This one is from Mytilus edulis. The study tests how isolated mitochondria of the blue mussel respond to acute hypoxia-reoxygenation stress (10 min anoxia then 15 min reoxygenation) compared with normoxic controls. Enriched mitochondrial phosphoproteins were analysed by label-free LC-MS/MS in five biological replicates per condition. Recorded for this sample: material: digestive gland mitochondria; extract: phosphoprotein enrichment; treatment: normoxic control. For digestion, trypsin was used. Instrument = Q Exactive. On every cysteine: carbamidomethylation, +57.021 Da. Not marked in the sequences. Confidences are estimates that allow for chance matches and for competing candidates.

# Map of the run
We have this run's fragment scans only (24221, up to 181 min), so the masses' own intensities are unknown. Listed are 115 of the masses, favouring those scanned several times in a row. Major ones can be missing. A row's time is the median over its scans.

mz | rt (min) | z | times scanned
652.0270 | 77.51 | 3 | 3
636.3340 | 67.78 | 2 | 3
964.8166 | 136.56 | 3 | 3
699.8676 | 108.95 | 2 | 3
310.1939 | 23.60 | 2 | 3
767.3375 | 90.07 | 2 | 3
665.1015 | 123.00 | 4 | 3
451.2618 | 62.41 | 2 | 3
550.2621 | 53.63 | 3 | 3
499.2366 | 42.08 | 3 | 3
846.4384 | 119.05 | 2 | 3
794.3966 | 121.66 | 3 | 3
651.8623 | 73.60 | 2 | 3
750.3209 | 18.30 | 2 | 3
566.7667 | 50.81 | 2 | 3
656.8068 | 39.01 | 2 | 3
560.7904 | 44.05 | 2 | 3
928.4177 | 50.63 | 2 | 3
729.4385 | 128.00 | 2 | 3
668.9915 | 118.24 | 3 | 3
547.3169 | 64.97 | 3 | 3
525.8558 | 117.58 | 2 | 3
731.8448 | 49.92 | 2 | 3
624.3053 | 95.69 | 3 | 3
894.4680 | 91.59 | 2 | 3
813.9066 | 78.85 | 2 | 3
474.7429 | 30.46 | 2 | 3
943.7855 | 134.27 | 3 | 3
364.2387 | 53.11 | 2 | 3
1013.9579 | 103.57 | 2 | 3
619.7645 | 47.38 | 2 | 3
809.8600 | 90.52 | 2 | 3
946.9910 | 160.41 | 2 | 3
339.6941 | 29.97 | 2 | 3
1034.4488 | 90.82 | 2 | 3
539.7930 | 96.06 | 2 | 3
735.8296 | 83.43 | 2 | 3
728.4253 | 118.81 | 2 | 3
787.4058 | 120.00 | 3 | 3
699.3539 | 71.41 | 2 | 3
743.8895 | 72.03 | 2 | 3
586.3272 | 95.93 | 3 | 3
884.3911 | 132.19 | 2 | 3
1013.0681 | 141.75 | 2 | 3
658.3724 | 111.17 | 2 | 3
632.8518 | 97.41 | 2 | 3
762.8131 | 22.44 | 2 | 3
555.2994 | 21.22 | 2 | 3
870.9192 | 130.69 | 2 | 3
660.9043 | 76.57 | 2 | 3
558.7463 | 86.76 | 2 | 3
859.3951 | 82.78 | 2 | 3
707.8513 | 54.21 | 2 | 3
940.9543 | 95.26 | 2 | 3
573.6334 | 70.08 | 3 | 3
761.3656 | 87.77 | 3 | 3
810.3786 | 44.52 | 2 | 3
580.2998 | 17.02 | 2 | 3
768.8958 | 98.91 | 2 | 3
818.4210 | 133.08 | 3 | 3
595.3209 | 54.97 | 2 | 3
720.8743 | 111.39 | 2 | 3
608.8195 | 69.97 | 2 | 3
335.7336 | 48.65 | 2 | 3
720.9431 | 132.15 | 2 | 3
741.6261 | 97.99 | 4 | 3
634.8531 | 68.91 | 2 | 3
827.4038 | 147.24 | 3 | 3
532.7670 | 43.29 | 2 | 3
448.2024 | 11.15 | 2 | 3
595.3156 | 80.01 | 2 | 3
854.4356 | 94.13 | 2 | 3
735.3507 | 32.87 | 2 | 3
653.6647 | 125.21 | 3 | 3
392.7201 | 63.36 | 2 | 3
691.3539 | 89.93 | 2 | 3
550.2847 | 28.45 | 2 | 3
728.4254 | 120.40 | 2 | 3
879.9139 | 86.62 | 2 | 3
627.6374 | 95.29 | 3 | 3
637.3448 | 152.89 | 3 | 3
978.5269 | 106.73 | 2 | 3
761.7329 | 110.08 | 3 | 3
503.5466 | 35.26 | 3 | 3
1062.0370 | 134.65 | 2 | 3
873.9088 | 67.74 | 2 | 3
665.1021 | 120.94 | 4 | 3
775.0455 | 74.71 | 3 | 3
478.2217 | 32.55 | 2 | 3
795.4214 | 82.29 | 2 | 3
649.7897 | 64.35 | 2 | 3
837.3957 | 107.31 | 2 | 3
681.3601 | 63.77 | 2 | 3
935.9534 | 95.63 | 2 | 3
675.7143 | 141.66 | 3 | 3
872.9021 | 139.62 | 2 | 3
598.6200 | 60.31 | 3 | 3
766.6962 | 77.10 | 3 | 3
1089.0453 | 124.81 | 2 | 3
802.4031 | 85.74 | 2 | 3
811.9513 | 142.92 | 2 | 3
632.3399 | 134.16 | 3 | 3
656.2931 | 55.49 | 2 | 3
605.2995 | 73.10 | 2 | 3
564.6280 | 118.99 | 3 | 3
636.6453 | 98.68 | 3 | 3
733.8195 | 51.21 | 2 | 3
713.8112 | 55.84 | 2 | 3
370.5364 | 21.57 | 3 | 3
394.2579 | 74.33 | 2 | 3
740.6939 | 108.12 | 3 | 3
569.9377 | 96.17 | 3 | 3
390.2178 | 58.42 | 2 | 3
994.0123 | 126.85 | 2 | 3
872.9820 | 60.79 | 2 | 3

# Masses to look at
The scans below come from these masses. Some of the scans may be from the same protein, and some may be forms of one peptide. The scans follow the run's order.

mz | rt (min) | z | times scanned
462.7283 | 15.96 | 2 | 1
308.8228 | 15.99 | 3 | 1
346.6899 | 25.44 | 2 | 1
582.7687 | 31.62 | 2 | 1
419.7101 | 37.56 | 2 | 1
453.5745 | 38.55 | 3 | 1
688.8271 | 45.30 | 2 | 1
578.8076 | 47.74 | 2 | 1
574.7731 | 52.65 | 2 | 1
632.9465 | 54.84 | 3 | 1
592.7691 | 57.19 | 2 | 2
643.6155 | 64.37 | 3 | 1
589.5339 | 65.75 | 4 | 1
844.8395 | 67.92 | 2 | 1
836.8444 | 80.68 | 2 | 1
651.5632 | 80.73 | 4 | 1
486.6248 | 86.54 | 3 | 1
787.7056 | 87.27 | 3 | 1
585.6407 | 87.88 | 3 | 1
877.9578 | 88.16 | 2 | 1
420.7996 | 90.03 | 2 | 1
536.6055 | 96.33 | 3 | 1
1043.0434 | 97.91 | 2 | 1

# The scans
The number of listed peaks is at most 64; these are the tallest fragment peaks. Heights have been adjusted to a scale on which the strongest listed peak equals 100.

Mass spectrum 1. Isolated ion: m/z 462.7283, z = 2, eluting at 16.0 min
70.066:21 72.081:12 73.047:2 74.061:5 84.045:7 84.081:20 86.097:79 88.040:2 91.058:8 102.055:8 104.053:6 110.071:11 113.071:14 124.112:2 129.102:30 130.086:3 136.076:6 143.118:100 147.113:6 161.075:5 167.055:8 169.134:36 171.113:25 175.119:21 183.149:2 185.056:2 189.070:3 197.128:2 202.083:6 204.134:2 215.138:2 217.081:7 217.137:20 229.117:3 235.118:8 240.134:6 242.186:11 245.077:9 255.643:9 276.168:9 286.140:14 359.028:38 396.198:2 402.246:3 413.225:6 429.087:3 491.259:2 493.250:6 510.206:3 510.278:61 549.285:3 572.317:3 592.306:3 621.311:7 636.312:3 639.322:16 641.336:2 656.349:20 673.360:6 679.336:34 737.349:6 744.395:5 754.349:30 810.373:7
Possible identities: {"GLDEPHTR": 0.99}
Protein: Ig-like domain-containing protein (MEDL_3634, A0A8S3PXC4)
Peak annotations:
70.07  P immonium
74.06  T immonium
84.05  E-H2O immonium
86.10  L/I immonium
88.04  D immonium
102.06  E immonium
110.07  H immonium
143.12  a2+
171.11  b2+
175.12  y1+
217.08  int(DE-CO)
229.12  int(LD)
235.12  int(PH)
245.08  int(DE)
255.64  y4++
276.17  y2+
286.14  b3+
396.20  y3-NH3+
413.23  y3+
493.25  y4-NH3+
510.28  y4+
621.31  y5-H2O+
639.32  y5+
754.35  y6+

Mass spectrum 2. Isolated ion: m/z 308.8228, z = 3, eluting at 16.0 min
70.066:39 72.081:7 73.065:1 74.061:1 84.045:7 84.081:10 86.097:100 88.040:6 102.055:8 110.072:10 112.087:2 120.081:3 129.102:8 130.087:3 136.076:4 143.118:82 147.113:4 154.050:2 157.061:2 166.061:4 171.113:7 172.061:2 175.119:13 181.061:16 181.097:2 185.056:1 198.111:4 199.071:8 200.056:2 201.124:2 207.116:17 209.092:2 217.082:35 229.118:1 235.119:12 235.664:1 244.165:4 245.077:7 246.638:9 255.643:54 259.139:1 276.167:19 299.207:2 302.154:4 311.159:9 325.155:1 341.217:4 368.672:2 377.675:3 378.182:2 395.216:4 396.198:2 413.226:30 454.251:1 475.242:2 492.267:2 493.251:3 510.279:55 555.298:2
The same neutral mass as scan 1, at another charge and at about the same time. Recurring here: that scan's b2+, y1+, y2+, y3+, y4+ and y4++.
Possible identities: {"GLDEPHTR": 0.99}
Protein: Ig-like domain-containing protein (MEDL_3634, A0A8S3PXC4)
Peak annotations:
70.07  P immonium
74.06  T immonium
84.05  E-H2O immonium
86.10  L/I immonium
88.04  D immonium
102.06  E immonium
110.07  H immonium
112.09  R-NH3 immonium
143.12  a2+
171.11  b2+
175.12  y1+
198.11  y3-H2O++
201.12  int(LD-CO)
207.12  y3++
217.08  int(DE-CO)
229.12  int(LD)
235.12  int(PH)
245.08  int(DE)
246.64  y4-H2O++
255.64  y4++
259.14  y2-NH3+
276.17  y2+
311.16  y5-H2O++
368.67  y6-H2O++
377.68  y6++
395.22  y3-H2O+
396.20  y3-NH3+
413.23  y3+
492.27  y4-H2O+
493.25  y4-NH3+
510.28  y4+

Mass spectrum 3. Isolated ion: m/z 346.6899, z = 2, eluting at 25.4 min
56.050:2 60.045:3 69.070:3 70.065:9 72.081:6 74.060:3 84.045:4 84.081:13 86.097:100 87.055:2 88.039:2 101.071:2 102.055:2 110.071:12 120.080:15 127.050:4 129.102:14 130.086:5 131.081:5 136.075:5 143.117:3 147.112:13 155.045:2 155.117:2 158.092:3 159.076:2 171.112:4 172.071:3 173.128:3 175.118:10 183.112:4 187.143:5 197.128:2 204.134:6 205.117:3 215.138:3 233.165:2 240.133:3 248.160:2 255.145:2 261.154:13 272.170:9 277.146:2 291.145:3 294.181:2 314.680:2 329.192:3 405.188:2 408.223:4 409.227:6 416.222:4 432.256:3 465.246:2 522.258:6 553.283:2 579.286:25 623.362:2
Possible identities: {"LGGGFGGK": 0.99}
Protein: XDH (MEDL_67192, A0A8S3VPG4)
Peak annotations:
84.08  K-NH3 immonium
86.10  L/I immonium
120.08  F immonium
129.10  y1-H2O+
130.09  y1-NH3+
143.12  a2+
147.11  y1+
171.11  b2+
172.07  int(GGG)
204.13  y2+
261.15  y3+
408.22  y4+
465.25  y5+
579.29  y7+

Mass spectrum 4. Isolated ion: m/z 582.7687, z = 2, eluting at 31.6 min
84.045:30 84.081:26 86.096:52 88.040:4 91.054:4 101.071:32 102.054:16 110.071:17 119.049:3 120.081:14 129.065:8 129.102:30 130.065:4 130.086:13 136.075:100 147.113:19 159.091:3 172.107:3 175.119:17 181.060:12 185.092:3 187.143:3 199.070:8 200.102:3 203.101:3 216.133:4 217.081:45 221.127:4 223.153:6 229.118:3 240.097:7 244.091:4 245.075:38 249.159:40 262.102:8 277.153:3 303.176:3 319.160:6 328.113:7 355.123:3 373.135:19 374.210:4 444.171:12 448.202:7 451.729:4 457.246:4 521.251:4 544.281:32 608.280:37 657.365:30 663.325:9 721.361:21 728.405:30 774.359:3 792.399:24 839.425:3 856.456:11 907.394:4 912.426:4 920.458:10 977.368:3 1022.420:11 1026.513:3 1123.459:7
Possible identities: {"DEQALSM[+15.9949]AQR": 0.99}
Protein: Succinate--CoA ligase [GDP-forming] subunit beta, mitochondrial (MEDL_56265, A0A8S3UPA7)
Peak annotations:
84.05  E-H2O immonium
86.10  L/I immonium
88.04  a1+
101.07  Q immonium
102.05  E immonium
175.12  y1+
217.08  a2+
245.08  b2+
303.18  y2+
355.12  b3-H2O+
373.14  b3+
374.21  y3+
444.17  b4+
451.73  y8-H2O++
521.25  y4+
544.28  y5-CH4SO+
608.28  y5+
657.37  y6-CH4SO+
721.36  y6+
728.41  y7-CH4SO+
792.40  y7+
856.46  y8-CH4SO+
920.46  y8+

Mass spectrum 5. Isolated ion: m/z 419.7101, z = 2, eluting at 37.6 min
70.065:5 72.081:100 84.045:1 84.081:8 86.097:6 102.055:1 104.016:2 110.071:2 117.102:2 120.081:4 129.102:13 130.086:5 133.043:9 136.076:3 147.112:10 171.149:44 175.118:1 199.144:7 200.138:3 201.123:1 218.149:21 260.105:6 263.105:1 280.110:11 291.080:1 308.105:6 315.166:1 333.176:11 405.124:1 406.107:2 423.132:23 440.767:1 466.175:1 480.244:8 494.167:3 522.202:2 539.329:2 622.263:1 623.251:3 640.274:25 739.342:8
Possible identities: {"VVCFDAK": 0.99}
Protein: Succinate--CoA ligase [GDP-forming] subunit beta, mitochondrial (MEDL_56265, A0A8S3UPA7)
Peak annotations:
72.08  V immonium
84.08  K-NH3 immonium
120.08  F immonium
129.10  y1-H2O+
130.09  y1-NH3+
133.04  C(cam) immonium
147.11  y1+
171.15  a2+
199.14  b2+
200.14  y2-H2O+
201.12  y2-NH3+
218.15  y2+
260.11  int(VC)
280.11  int(CF-CO)
308.11  int(CF)
315.17  y3-H2O+
333.18  y3+
423.13  int(CFD)
480.24  y4+
494.17  int(CFDA)
522.20  int(VCFD)
622.26  y5-H2O+
623.25  y5-NH3+
640.27  y5+
739.34  y6+

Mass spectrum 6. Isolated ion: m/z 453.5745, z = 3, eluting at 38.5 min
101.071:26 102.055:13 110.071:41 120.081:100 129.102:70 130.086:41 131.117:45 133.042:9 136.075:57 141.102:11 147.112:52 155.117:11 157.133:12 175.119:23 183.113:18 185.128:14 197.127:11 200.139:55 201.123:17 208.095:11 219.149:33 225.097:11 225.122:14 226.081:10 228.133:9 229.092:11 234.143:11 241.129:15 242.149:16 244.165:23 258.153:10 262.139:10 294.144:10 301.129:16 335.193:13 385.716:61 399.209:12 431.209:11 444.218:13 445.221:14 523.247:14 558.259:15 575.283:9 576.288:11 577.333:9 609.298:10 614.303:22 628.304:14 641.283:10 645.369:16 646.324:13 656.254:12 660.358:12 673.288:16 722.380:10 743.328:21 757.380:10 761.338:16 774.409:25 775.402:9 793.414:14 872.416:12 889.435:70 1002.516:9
Possible identities: {"LQNIDENRIDK with an M+1 precursor": 0.99}
Protein: FNBP1 (MEDL_18823, A0A8S3R946)
Peak annotations:
101.07  Q immonium
102.06  E immonium
129.10  y1-H2O+
130.09  y1-NH3+
147.11  y1+
225.12  b2-NH3+
242.15  b2+
262.14  y2+
445.22  y7++
614.30  y10-NH3++
645.37  y5+
757.38  y6-NH3+
774.41  y6+
872.42  y7-NH3+
889.44  y7+
1002.52  y8+

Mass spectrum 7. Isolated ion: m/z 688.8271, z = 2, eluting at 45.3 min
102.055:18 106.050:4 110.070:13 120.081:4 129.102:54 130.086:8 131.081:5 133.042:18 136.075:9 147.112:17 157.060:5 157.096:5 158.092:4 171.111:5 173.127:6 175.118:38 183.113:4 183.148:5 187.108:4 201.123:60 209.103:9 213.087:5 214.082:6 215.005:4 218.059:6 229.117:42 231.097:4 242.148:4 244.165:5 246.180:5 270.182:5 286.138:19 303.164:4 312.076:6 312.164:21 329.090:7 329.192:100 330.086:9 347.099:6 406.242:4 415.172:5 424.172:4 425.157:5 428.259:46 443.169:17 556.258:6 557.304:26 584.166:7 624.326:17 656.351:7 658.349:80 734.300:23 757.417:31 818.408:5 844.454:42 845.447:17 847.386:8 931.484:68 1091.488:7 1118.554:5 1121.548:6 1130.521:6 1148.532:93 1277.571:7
Possible identities: {"VEGCSSVTEVPGR": 0.99}
Protein: Exocyst complex component 8 (MEDL_68704, A0A8S3VSA2)
Peak annotations:
102.06  E immonium
133.04  C(cam) immonium
158.09  y1-NH3+
175.12  y1+
187.11  int(SV)
201.12  a2+
213.09  int(TE-H2O)
218.06  int(GC)
229.12  b2+
231.10  int(TE)
286.14  b3+
312.16  y3-NH3+
329.09  int(EGC-H2O)
329.19  y3+
347.10  int(EGC)
428.26  y4+
557.30  y5+
658.35  y6+
757.42  y7+
844.45  y8+
931.48  y9+
1130.52  y11-H2O+
1148.53  y11+
1277.57  y12+

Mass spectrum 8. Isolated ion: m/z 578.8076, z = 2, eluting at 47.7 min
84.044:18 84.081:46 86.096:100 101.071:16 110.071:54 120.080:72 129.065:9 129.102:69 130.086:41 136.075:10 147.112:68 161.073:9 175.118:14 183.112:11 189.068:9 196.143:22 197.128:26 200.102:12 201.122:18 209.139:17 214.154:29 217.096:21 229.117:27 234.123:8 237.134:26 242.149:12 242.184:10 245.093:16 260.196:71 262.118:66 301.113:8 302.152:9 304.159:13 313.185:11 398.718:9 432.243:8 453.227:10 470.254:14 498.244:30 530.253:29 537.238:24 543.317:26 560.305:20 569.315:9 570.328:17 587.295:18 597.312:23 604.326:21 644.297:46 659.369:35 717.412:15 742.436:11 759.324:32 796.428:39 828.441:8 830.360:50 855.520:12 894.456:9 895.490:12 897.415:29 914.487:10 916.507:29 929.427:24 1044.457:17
Possible identities: {"FNVHVQGDLK": 0.99}
Protein: NDRG1 (MEDL_17547, A0A8S3R4N5)
Peak annotations:
84.04  Q-NH3 immonium
84.08  K-NH3 immonium
86.10  L/I immonium
101.07  Q immonium
110.07  H immonium
120.08  F immonium
129.10  y1-H2O+
130.09  y1-NH3+
147.11  y1+
201.12  int(DL-CO)
209.14  int(VH-CO)
229.12  int(DL)
234.12  a2+
237.13  int(VH)
242.18  y2-H2O+
245.09  b2-NH3+
260.20  y2+
262.12  b2+
301.11  int(QGD)
398.72  y7++
432.24  y4+
498.24  b4+
560.31  y5+
569.32  a5+
597.31  b5+
659.37  y6+
796.43  y7+
895.49  y8+
897.42  b8+

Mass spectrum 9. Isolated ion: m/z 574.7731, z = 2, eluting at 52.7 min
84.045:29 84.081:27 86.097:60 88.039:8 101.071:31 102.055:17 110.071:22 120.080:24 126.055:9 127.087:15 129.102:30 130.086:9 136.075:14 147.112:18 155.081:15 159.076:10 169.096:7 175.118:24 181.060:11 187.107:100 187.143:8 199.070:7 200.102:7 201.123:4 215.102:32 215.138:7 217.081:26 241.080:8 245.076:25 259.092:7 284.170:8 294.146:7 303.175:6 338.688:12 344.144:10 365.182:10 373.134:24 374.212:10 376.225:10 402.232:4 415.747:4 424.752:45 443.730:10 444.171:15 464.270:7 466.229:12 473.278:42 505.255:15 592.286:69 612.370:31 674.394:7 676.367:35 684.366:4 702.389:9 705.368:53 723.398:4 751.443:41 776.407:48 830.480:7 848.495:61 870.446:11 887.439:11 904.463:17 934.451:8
Compared with scan 4, this peptide measures about 15.99 Da lighter. Recurring here: scan 4's b2+, b3+, b4+, y1+, y2+ and y3+. Shifted by that mass: scan 4's y4+ to 505.26, y5+ to 592.29, y6+ to 705.37, y7+ to 776.41, y8+ to 904.46.
Possible identities: {"DEQALSMAQR": 0.99}
Protein: Succinate--CoA ligase [GDP-forming] subunit beta, mitochondrial (MEDL_56265, A0A8S3UPA7)
Peak annotations:
84.05  E-H2O immonium
86.10  L/I immonium
88.04  a1+
101.07  Q immonium
102.06  E immonium
175.12  y1+
217.08  a2+
245.08  b2+
303.18  y2+
373.13  b3+
374.21  y3+
443.73  y8-H2O++
444.17  b4+
505.26  y4+
592.29  y5+
705.37  y6+
776.41  y7+
887.44  y8-NH3+
904.46  y8+

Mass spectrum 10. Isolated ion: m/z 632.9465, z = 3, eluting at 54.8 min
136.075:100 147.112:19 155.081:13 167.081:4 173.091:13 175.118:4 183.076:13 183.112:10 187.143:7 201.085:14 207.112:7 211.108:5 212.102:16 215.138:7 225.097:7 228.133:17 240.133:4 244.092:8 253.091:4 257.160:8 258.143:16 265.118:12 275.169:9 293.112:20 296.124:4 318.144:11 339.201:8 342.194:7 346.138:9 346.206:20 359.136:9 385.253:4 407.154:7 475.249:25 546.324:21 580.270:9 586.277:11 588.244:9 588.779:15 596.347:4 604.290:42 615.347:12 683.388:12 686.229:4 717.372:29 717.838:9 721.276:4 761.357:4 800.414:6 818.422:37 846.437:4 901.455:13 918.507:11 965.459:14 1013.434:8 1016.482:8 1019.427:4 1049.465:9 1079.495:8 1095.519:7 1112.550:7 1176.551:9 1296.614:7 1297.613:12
Possible identities: {"EAYENNPNM[+15.9949]TLEEAQK": 0.99}
Protein: Proteasome subunit beta (MEDL_16952, A0A8S3RB77)
Peak annotations:
136.08  Y immonium
147.11  y1+
173.09  a2+
183.08  b2-H2O+
187.14  int(TL-CO)
201.09  b2+
212.10  int(NP)
215.14  int(TL)
244.09  int(EN)
257.16  y2-H2O+
258.14  y2-NH3+
265.12  int(YE-CO)
275.17  y2+
293.11  int(YE)
346.14  b3-H2O+
346.21  y3+
359.14  int(PNM[+15.9949])
407.15  int(YEN)
475.25  y4+
580.27  y10-NH3++
586.28  y5-H2O+
588.78  y10++
604.29  y5+
717.37  y6+
721.28  b6+
800.41  y7-H2O+
818.42  y7+
901.46  y8-CH4SO+
965.46  y8+
1079.50  y9+
1112.55  y10-CH4SO+
1176.55  y10+

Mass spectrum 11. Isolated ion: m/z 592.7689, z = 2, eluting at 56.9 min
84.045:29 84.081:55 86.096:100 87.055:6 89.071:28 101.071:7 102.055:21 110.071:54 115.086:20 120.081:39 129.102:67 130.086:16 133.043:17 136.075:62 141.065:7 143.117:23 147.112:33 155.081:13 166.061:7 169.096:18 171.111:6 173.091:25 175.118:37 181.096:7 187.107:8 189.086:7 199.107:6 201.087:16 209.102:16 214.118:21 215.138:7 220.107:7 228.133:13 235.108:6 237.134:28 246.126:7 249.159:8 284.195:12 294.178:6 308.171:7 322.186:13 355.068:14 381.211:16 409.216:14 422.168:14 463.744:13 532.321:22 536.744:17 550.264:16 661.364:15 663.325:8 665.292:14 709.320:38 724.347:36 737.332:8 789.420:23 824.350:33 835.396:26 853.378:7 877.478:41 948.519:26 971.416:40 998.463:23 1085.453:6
Possible identities: {"VNFDDNAAYR": 0.99}
Protein: Succinate--CoA ligase [GDP-forming] subunit beta, mitochondrial (MEDL_56265, A0A8S3UPA7)
Peak annotations:
87.06  N immonium
120.08  F immonium
136.08  Y immonium
175.12  y1+
214.12  b2+
409.22  y3+
709.32  y6+
824.35  y7+
971.42  y8+
1085.45  y9+

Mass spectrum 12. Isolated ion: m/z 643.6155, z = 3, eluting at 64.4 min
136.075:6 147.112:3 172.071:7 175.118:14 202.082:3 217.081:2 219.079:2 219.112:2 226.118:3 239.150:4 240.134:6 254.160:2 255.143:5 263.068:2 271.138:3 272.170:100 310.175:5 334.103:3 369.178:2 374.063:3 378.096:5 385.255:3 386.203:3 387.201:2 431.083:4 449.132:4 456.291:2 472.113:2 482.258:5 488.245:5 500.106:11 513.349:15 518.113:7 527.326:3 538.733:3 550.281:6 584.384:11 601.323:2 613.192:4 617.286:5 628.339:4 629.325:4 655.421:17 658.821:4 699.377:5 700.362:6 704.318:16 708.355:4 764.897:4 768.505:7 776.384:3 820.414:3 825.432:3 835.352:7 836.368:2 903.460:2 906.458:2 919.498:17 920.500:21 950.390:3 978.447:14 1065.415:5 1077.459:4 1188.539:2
Possible identities: {"QKEIFAM[+15.9949]DDMSETDPR": 0.99}
Protein: Succinate--CoA ligase [GDP-forming] subunit beta, mitochondrial (MEDL_56265, A0A8S3UPA7)
Peak annotations:
175.12  y1+
217.08  int(SE)
219.08  int(AM[+15.9949])
219.11  int(FA)
239.15  b2-H2O+
240.13  b2-NH3+
254.16  y2-H2O+
255.14  y2-NH3+
263.07  int(M[+15.9949]D)
272.17  y2+
334.10  int(AM[+15.9949]D)
369.18  b3-NH3+
378.10  int(M[+15.9949]DD)
386.20  b3+
387.20  y3+
449.13  int(AM[+15.9949]DD)
482.26  b4-NH3+
488.25  y4+
538.73  b9-H2O++
617.29  y5+
628.34  b5-H2O+
629.33  b5-NH3+
699.38  b6-H2O+
700.36  b6-NH3+
704.32  y6+
835.35  y7+
950.39  y8+
1065.42  y9+
1077.46  b9-NH3+

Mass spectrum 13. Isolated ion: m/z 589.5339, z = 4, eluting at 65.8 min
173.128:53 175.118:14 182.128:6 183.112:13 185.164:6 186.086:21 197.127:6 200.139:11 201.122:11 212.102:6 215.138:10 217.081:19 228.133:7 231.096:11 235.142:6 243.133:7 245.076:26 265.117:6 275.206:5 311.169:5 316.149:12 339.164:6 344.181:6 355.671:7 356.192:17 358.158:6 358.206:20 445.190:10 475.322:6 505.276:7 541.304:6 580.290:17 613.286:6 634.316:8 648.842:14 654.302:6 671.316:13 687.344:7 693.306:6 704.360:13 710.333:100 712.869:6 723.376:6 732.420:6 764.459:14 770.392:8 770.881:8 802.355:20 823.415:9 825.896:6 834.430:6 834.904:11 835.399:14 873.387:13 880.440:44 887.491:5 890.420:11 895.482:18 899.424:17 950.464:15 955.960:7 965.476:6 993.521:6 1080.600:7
Possible identities: {"SLDEIEEDQSEGKYEQSLKK": 0.99}
Protein: Outer dynein arm-docking complex subunit 4 (MEDL_26911, A0A8S3RVX5)
Peak annotations:
173.13  a2+
183.11  b2-H2O+
201.12  b2+
275.21  y2+
316.15  b3+
358.16  int(LDE)
445.19  b4+
475.32  y4+
648.84  y11++
704.36  y12-NH3++
712.87  y12++
732.42  y6+
825.90  y14-H2O++
834.90  y14++
835.40  y14++ isotope
890.42  y15-H2O++
895.48  y7+
899.42  y15++
955.96  y16++
1080.60  y9+

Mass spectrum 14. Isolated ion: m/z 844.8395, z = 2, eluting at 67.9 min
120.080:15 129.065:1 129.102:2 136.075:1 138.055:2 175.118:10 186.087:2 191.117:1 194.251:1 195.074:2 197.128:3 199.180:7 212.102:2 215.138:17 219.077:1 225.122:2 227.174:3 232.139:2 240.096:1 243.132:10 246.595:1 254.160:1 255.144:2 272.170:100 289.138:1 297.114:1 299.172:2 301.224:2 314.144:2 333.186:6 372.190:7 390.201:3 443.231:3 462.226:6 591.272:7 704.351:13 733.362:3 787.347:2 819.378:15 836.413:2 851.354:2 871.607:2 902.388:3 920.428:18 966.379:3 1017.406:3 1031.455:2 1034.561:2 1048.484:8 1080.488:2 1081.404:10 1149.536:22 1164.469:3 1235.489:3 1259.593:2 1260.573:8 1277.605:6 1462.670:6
Possible identities: {"EIFAM[+15.9949]DDM[+15.9949]SETDPR": 0.99}
Protein: Succinate--CoA ligase [GDP-forming] subunit beta, mitochondrial (MEDL_56265, A0A8S3UPA7)
Peak annotations:
120.08  F immonium
175.12  y1+
215.14  a2+
219.08  int(AM[+15.9949])
225.12  b2-H2O+
243.13  b2+
254.16  y2-H2O+
255.14  y2-NH3+
272.17  y2+
372.19  b3-H2O+
390.20  b3+
443.23  b4-H2O+
851.35  y7+
966.38  y8+
1017.41  y9-CH4SO+
1081.40  y9+

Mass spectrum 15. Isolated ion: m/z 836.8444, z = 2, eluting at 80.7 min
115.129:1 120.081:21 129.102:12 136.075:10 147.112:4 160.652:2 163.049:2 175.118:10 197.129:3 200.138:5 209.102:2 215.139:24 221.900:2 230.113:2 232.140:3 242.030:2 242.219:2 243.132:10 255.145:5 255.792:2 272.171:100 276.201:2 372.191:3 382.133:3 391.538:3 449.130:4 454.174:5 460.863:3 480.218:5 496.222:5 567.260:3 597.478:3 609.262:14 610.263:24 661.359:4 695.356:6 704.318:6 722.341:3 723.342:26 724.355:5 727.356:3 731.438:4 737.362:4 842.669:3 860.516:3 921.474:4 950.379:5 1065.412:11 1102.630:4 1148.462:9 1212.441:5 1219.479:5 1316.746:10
Against scan 14, the neutral mass is about 15.99 Da lighter. Shared peaks include scan 14's b2+, y1+ and y2+. Moved by the same mass: that scan's y8+ to 950.38, y9+ to 1065.41.
Possible identities: {"EIFAM[+15.9949]DDMSETDPR": 0.99}
Protein: Succinate--CoA ligase [GDP-forming] subunit beta, mitochondrial (MEDL_56265, A0A8S3UPA7)
Peak annotations:
120.08  F immonium
175.12  y1+
215.14  a2+
243.13  b2+
255.15  y2-NH3+
272.17  y2+
372.19  b3-H2O+
449.13  int(AM[+15.9949]DD)
704.32  y6+
950.38  y8+
1065.41  y9+
1212.44  y10+
1219.48  y11-CH4SO+

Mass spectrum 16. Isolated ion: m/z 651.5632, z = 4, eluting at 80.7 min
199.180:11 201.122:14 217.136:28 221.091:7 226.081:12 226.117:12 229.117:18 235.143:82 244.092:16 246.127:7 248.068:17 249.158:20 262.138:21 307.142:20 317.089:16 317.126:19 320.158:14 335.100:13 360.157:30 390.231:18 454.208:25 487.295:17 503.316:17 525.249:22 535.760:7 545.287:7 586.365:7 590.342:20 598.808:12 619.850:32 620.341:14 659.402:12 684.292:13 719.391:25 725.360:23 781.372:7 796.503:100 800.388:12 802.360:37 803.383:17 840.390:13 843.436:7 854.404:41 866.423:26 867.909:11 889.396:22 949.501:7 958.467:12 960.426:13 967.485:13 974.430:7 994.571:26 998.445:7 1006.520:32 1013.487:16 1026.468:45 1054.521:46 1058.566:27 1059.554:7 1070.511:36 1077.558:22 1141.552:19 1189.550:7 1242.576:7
Possible identities: {"VYGVCLIHCTGTTAGFM[+15.9949]ESLKDK": 0.90}
Protein: NDRG1 (MEDL_17547, A0A8S3R4N5)
Peak annotations:
235.14  a2+
262.14  y2+
317.13  int(GVC)
320.16  b3+
390.23  y3+
503.32  y4+
535.76  y9++
590.34  y5+
719.39  y6+
781.37  b21+++
866.42  y7+
998.45  b18-H2O++
1006.52  y9-CH4SO+
1013.49  y8+
1070.51  y9+
1141.55  y10+
1242.58  b11-H2O+
Another precursor seems to contribute: SCSIESLAFCK (2+), giving b2+ 248.07, y2+ 307.14, b3+ 335.10, y3+ 454.21, y4+ 525.25, y6+ 725.36, y7+ 854.40, y8+ 967.49, y9+ 1054.52

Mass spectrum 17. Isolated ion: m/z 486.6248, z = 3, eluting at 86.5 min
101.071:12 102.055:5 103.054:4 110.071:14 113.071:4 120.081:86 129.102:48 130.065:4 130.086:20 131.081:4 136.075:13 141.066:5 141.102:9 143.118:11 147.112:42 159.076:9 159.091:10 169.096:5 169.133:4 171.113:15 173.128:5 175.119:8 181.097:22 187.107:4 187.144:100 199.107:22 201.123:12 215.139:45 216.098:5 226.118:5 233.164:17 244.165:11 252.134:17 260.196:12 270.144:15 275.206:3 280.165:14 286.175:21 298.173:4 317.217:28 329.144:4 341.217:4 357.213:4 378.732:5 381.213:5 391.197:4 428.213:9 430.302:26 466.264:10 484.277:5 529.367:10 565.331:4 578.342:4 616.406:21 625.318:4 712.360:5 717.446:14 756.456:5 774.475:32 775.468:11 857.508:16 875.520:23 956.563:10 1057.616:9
Possible identities: {"TLAPTVTGTSVLGIK": 0.99}
Protein: Proteasome subunit beta (MEDL_16952, A0A8S3RB77)
Peak annotations:
129.10  y1-H2O+
130.09  y1-NH3+
131.08  int(TG-CO)
141.07  int(TG-H2O)
141.10  int(AP-CO)
143.12  int(LG-CO)
147.11  y1+
159.08  int(TG)
169.10  int(AP)
171.11  int(LG)
173.13  int(TV-CO)
181.10  int(PT-H2O)
187.11  int(SV)
187.14  a2+
199.11  int(PT)
201.12  int(TV)
215.14  b2+
252.13  int(APT-H2O)
260.20  y2+
270.14  int(APT)
280.17  int(PTV-H2O)
286.18  b3+
298.17  int(PTV)
317.22  y3+
357.21  int(SVLG)
378.73  y8-H2O++
430.30  y4+
466.26  b5-H2O+
484.28  b5+
529.37  y5+
565.33  b6-H2O+
578.34  y12-NH3++
616.41  y6+
717.45  y7+
756.46  y8-H2O+
774.48  y8+
857.51  y9-H2O+
875.52  y9+
956.56  y10-H2O+
1057.62  y11-H2O+

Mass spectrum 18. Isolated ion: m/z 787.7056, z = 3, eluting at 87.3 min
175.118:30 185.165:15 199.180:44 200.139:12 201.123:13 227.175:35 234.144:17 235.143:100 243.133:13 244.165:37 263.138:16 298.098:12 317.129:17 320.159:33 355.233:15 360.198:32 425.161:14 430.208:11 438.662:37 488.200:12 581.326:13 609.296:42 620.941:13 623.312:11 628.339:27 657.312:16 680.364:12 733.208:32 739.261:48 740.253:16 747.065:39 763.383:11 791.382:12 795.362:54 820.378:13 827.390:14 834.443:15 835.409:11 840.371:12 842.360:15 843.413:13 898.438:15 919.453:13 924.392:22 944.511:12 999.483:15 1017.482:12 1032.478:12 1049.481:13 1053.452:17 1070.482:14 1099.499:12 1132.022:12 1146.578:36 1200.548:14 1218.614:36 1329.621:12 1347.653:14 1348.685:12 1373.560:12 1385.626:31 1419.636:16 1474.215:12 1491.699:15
Possible identities: {"VYGVCLIHCTGTTAGFM[+15.9949]ESLK with an M+1 precursor": 0.70}
Protein: NDRG1 (MEDL_17547, A0A8S3R4N5), if the peptide is right
Peak annotations:
235.14  a2+
263.14  b2+
320.16  b3+
623.31  y5+
827.39  y7+
898.44  y8+
999.48  y9+
1017.48  y19-CH4SO++
1049.48  y19++

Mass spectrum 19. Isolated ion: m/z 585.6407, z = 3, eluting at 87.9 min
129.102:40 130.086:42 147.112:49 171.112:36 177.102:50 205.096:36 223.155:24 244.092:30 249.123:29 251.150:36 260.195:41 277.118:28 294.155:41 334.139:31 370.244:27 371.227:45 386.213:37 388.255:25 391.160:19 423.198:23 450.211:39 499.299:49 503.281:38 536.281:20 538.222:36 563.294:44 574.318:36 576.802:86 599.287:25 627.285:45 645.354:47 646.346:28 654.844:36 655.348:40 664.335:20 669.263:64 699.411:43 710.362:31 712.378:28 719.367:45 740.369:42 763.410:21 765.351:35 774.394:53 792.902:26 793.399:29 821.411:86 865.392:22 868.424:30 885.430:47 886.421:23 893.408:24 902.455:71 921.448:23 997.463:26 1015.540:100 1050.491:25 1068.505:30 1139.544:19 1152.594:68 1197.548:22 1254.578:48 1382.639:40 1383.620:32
Possible identities: {"LGFEGVHLQEAADQIK": 0.99}
Protein: Succinate--CoA ligase [GDP-forming] subunit beta, mitochondrial (MEDL_56265, A0A8S3UPA7)
Peak annotations:
129.10  y1-H2O+
130.09  y1-NH3+
147.11  y1+
171.11  b2+
177.10  int(GF-CO)
205.10  int(GF)
223.16  int(HL-CO)
244.09  int(DQ)
249.12  int(FE-CO)
251.15  int(HL)
260.20  y2+
277.12  int(FE)
294.16  int(GVH)
334.14  int(GFE)
370.24  y3-H2O+
371.23  y3-NH3+
388.26  y3+
391.16  int(GFEG)
423.20  int(EGVH)
503.28  y4+
574.32  y5+
576.80  y10++
645.35  y6+
654.84  y12++
655.35  y12++ isotope
710.36  y13-H2O++
712.38  a7+
719.37  y13++
740.37  b7+
774.39  y7+
792.90  y14++
793.40  y14++ isotope
821.41  y15++
885.43  y8-NH3+
902.46  y8+
1015.54  y9+
1152.59  y10+

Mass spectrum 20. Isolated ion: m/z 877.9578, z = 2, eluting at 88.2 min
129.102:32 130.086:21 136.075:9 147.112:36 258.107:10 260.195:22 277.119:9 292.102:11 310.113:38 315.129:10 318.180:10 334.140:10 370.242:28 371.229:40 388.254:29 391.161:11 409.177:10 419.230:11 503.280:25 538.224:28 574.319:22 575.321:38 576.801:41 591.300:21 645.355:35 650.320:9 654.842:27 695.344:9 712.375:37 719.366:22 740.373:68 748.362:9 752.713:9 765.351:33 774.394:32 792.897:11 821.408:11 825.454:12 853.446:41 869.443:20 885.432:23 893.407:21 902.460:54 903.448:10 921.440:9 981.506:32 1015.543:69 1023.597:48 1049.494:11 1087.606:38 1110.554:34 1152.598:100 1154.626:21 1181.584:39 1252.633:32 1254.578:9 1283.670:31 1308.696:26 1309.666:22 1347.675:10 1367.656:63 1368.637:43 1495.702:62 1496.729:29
Same neutral mass as scan 19, in a different charge state and at about the same time. Recurring here: that scan's y8+, y9+, y10+, y10++, y12++, y13++, y14++ and y15++.
Possible identities: {"LGFEGVHLQEAADQIK": 0.99}
Protein: Succinate--CoA ligase [GDP-forming] subunit beta, mitochondrial (MEDL_56265, A0A8S3UPA7)
Peak annotations:
129.10  y1-H2O+
130.09  y1-NH3+
147.11  y1+
258.11  int(QE)
260.20  y2+
277.12  int(FE)
315.13  int(ADQ)
318.18  b3+
334.14  int(GFE)
370.24  y3-H2O+
371.23  y3-NH3+
388.25  y3+
391.16  int(GFEG)
503.28  y4+
574.32  y5+
576.80  y10++
591.30  b11++
645.36  y6+
654.84  y12++
712.38  a7+
719.37  y13++
740.37  b7+
748.36  b14++
774.39  y7+
792.90  y14++
821.41  y15++
825.45  a8+
853.45  b8+
869.44  p-NH3++
885.43  y8-NH3+
902.46  y8+
981.51  b9+
1015.54  y9+
1110.55  b10+
1152.60  y10+
1181.58  b11+
1252.63  b12+
1308.70  y12+
1367.66  b13+
1495.70  b14+

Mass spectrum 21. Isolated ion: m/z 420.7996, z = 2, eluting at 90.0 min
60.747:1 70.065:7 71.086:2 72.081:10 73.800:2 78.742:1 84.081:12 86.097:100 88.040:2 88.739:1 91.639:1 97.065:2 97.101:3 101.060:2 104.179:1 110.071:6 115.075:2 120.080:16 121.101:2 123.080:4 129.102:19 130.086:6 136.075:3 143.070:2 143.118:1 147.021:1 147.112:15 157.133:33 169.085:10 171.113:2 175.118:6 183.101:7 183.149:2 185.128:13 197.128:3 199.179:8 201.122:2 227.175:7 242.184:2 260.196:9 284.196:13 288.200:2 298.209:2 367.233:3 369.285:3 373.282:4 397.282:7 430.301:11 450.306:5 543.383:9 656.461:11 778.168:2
Possible identities: {"ALLIGIIK": 0.99}
Protein: PIK3AP1 (MEDL_34149, A0A8S3SKH3)
Peak annotations:
84.08  K-NH3 immonium
86.10  L/I immonium
129.10  y1-H2O+
130.09  y1-NH3+
143.12  int(IG-CO)
147.11  y1+
157.13  a2+
171.11  int(IG)
185.13  b2+
199.18  int(LL-CO)
227.18  int(LL)
242.18  y2-H2O+
260.20  y2+
284.20  int(LIG)
298.21  b3+
373.28  y3+
397.28  int(LLIG)
430.30  y4+
450.31  b5-H2O+
543.38  y5+
656.46  y6+

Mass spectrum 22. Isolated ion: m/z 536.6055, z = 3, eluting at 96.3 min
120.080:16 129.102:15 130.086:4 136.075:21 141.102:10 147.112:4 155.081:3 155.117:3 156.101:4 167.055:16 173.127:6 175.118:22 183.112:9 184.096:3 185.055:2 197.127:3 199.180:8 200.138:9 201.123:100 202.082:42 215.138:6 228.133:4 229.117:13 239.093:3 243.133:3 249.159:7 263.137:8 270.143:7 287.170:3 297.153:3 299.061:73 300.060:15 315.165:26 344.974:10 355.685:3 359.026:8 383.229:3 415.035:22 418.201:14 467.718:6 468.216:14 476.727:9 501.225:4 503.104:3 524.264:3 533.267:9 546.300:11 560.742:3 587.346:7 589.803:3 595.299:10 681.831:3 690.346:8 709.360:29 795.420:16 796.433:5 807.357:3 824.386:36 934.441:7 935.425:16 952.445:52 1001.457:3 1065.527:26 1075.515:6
Possible identities: {"DLSNLIQDYKQDR": 0.99}
Protein: FNBP1 (MEDL_18823, A0A8S3R946)
Peak annotations:
136.08  Y immonium
175.12  y1+
200.14  int(NL-CO)
201.12  a2+
202.08  int(SN)
228.13  int(NL)
229.12  b2+
297.15  int(LSN-H2O)
315.17  int(LSN)
418.20  y3+
467.72  y7-H2O++
468.22  y7-NH3++
476.73  y7++
524.26  y8-H2O++
533.27  y8++
546.30  y4+
681.83  y11-NH3++
690.35  y11++
709.36  y5+
807.36  y6-NH3+
824.39  y6+
934.44  y7-H2O+
935.43  y7-NH3+
952.45  y7+
1065.53  y8+

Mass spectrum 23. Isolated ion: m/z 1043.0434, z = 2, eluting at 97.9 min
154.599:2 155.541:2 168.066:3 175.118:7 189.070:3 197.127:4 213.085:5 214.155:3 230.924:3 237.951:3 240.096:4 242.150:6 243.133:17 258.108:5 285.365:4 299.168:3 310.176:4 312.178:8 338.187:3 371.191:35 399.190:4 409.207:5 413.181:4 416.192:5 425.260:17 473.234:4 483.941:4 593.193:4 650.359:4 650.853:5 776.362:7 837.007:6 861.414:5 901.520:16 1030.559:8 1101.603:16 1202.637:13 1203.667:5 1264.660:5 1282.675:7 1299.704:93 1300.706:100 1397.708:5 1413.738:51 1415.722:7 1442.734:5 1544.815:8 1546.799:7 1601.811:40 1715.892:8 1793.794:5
Possible identities: {"LEQIGMNPTAETYLVLHR": 0.99}
Protein: NDRG1 (MEDL_17547, A0A8S3R4N5)
Peak annotations:
175.12  y1+
214.16  int(QI-CO)
240.10  int(EQ-H2O)
242.15  int(QI)
243.13  b2+
258.11  int(EQ)
299.17  int(QIG)
312.18  y2+
371.19  b3+
416.19  int(IGMN)
425.26  y3+
650.36  y11++
901.52  y7+
1030.56  y8+
1101.60  y9+
1202.64  y10+
1282.68  y11-NH3+
1299.70  y11+
1300.71  y11+ isotope
1413.74  y12+
1601.81  y14+

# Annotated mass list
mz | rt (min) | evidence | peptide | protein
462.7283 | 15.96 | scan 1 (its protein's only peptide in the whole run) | GLDEPHTR | Ig-like domain-containing protein (A0A8S3PXC4) (rests on one peptide)
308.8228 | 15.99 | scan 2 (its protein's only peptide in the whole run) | GLDEPHTR | Ig-like domain-containing protein (A0A8S3PXC4) (rests on one peptide)
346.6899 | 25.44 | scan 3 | LGGGFGGK | XDH (A0A8S3VPG4)
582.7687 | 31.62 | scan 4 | DEQALSM[+15.9949]AQR | Succinate--CoA ligase [GDP-forming] subunit beta, mitochondrial (A0A8S3UPA7)
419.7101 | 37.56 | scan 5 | VVCFDAK | Succinate--CoA ligase [GDP-forming] subunit beta, mitochondrial (A0A8S3UPA7)
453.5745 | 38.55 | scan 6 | LQNIDENRIDK with an M+1 precursor | FNBP1 (A0A8S3R946)
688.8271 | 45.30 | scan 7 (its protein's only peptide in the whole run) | VEGCSSVTEVPGR | Exocyst complex component 8 (A0A8S3VSA2) (rests on one peptide)
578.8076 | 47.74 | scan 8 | FNVHVQGDLK | NDRG1 (A0A8S3R4N5)
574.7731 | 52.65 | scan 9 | DEQALSMAQR | Succinate--CoA ligase [GDP-forming] subunit beta, mitochondrial (A0A8S3UPA7)
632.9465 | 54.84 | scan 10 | EAYENNPNM[+15.9949]TLEEAQK | Proteasome subunit beta (A0A8S3RB77)
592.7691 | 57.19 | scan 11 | VNFDDNAAYR | Succinate--CoA ligase [GDP-forming] subunit beta, mitochondrial (A0A8S3UPA7)
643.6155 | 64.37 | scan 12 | QKEIFAM[+15.9949]DDMSETDPR | Succinate--CoA ligase [GDP-forming] subunit beta, mitochondrial (A0A8S3UPA7)
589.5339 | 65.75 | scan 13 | SLDEIEEDQSEGKYEQSLKK | Outer dynein arm-docking complex subunit 4 (A0A8S3RVX5)
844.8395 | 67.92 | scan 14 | EIFAM[+15.9949]DDM[+15.9949]SETDPR | Succinate--CoA ligase [GDP-forming] subunit beta, mitochondrial (A0A8S3UPA7)
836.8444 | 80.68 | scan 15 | EIFAM[+15.9949]DDMSETDPR | Succinate--CoA ligase [GDP-forming] subunit beta, mitochondrial (A0A8S3UPA7)
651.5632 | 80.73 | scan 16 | VYGVCLIHCTGTTAGFM[+15.9949]ESLKDK | NDRG1 (A0A8S3R4N5)
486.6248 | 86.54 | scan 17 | TLAPTVTGTSVLGIK | Proteasome subunit beta (A0A8S3RB77)
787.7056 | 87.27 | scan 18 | VYGVCLIHCTGTTAGFM[+15.9949]ESLK with an M+1 precursor (uncertain) | NDRG1 (A0A8S3R4N5), if the peptide is right
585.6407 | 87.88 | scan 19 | LGFEGVHLQEAADQIK | Succinate--CoA ligase [GDP-forming] subunit beta, mitochondrial (A0A8S3UPA7)
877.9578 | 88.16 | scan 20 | LGFEGVHLQEAADQIK | Succinate--CoA ligase [GDP-forming] subunit beta, mitochondrial (A0A8S3UPA7)
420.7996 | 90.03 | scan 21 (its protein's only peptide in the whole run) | ALLIGIIK | PIK3AP1 (A0A8S3SKH3) (rests on one peptide)
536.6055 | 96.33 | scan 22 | DLSNLIQDYKQDR | FNBP1 (A0A8S3R946)
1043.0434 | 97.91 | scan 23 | LEQIGMNPTAETYLVLHR | NDRG1 (A0A8S3R4N5)

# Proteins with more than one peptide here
- Scans 4, 5, 9, 11, 12, 14, 15, 19 and 20: 6 peptides of Succinate--CoA ligase [GDP-forming] subunit beta, mitochondrial (MEDL_56265, A0A8S3UPA7). These scans cover residues 196-221 and 248-280 of its 441 residues.
- Scans 6 and 22: 2 peptides of FNBP1 (MEDL_18823, A0A8S3R946). These scans cover residues 100-112 and 215-225 of its 572 residues.
- Scans 8, 16 and 23: 3 peptides of NDRG1 (MEDL_17547, A0A8S3R4N5). These scans cover residues 22-31, 134-156 and 162-179 of its 366 residues. Scan 18 may belong here too.
- Scans 10 and 17: 2 peptides of Proteasome subunit beta (MEDL_16952, A0A8S3RB77). These scans cover residues 44-58 and 195-210 of its 262 residues.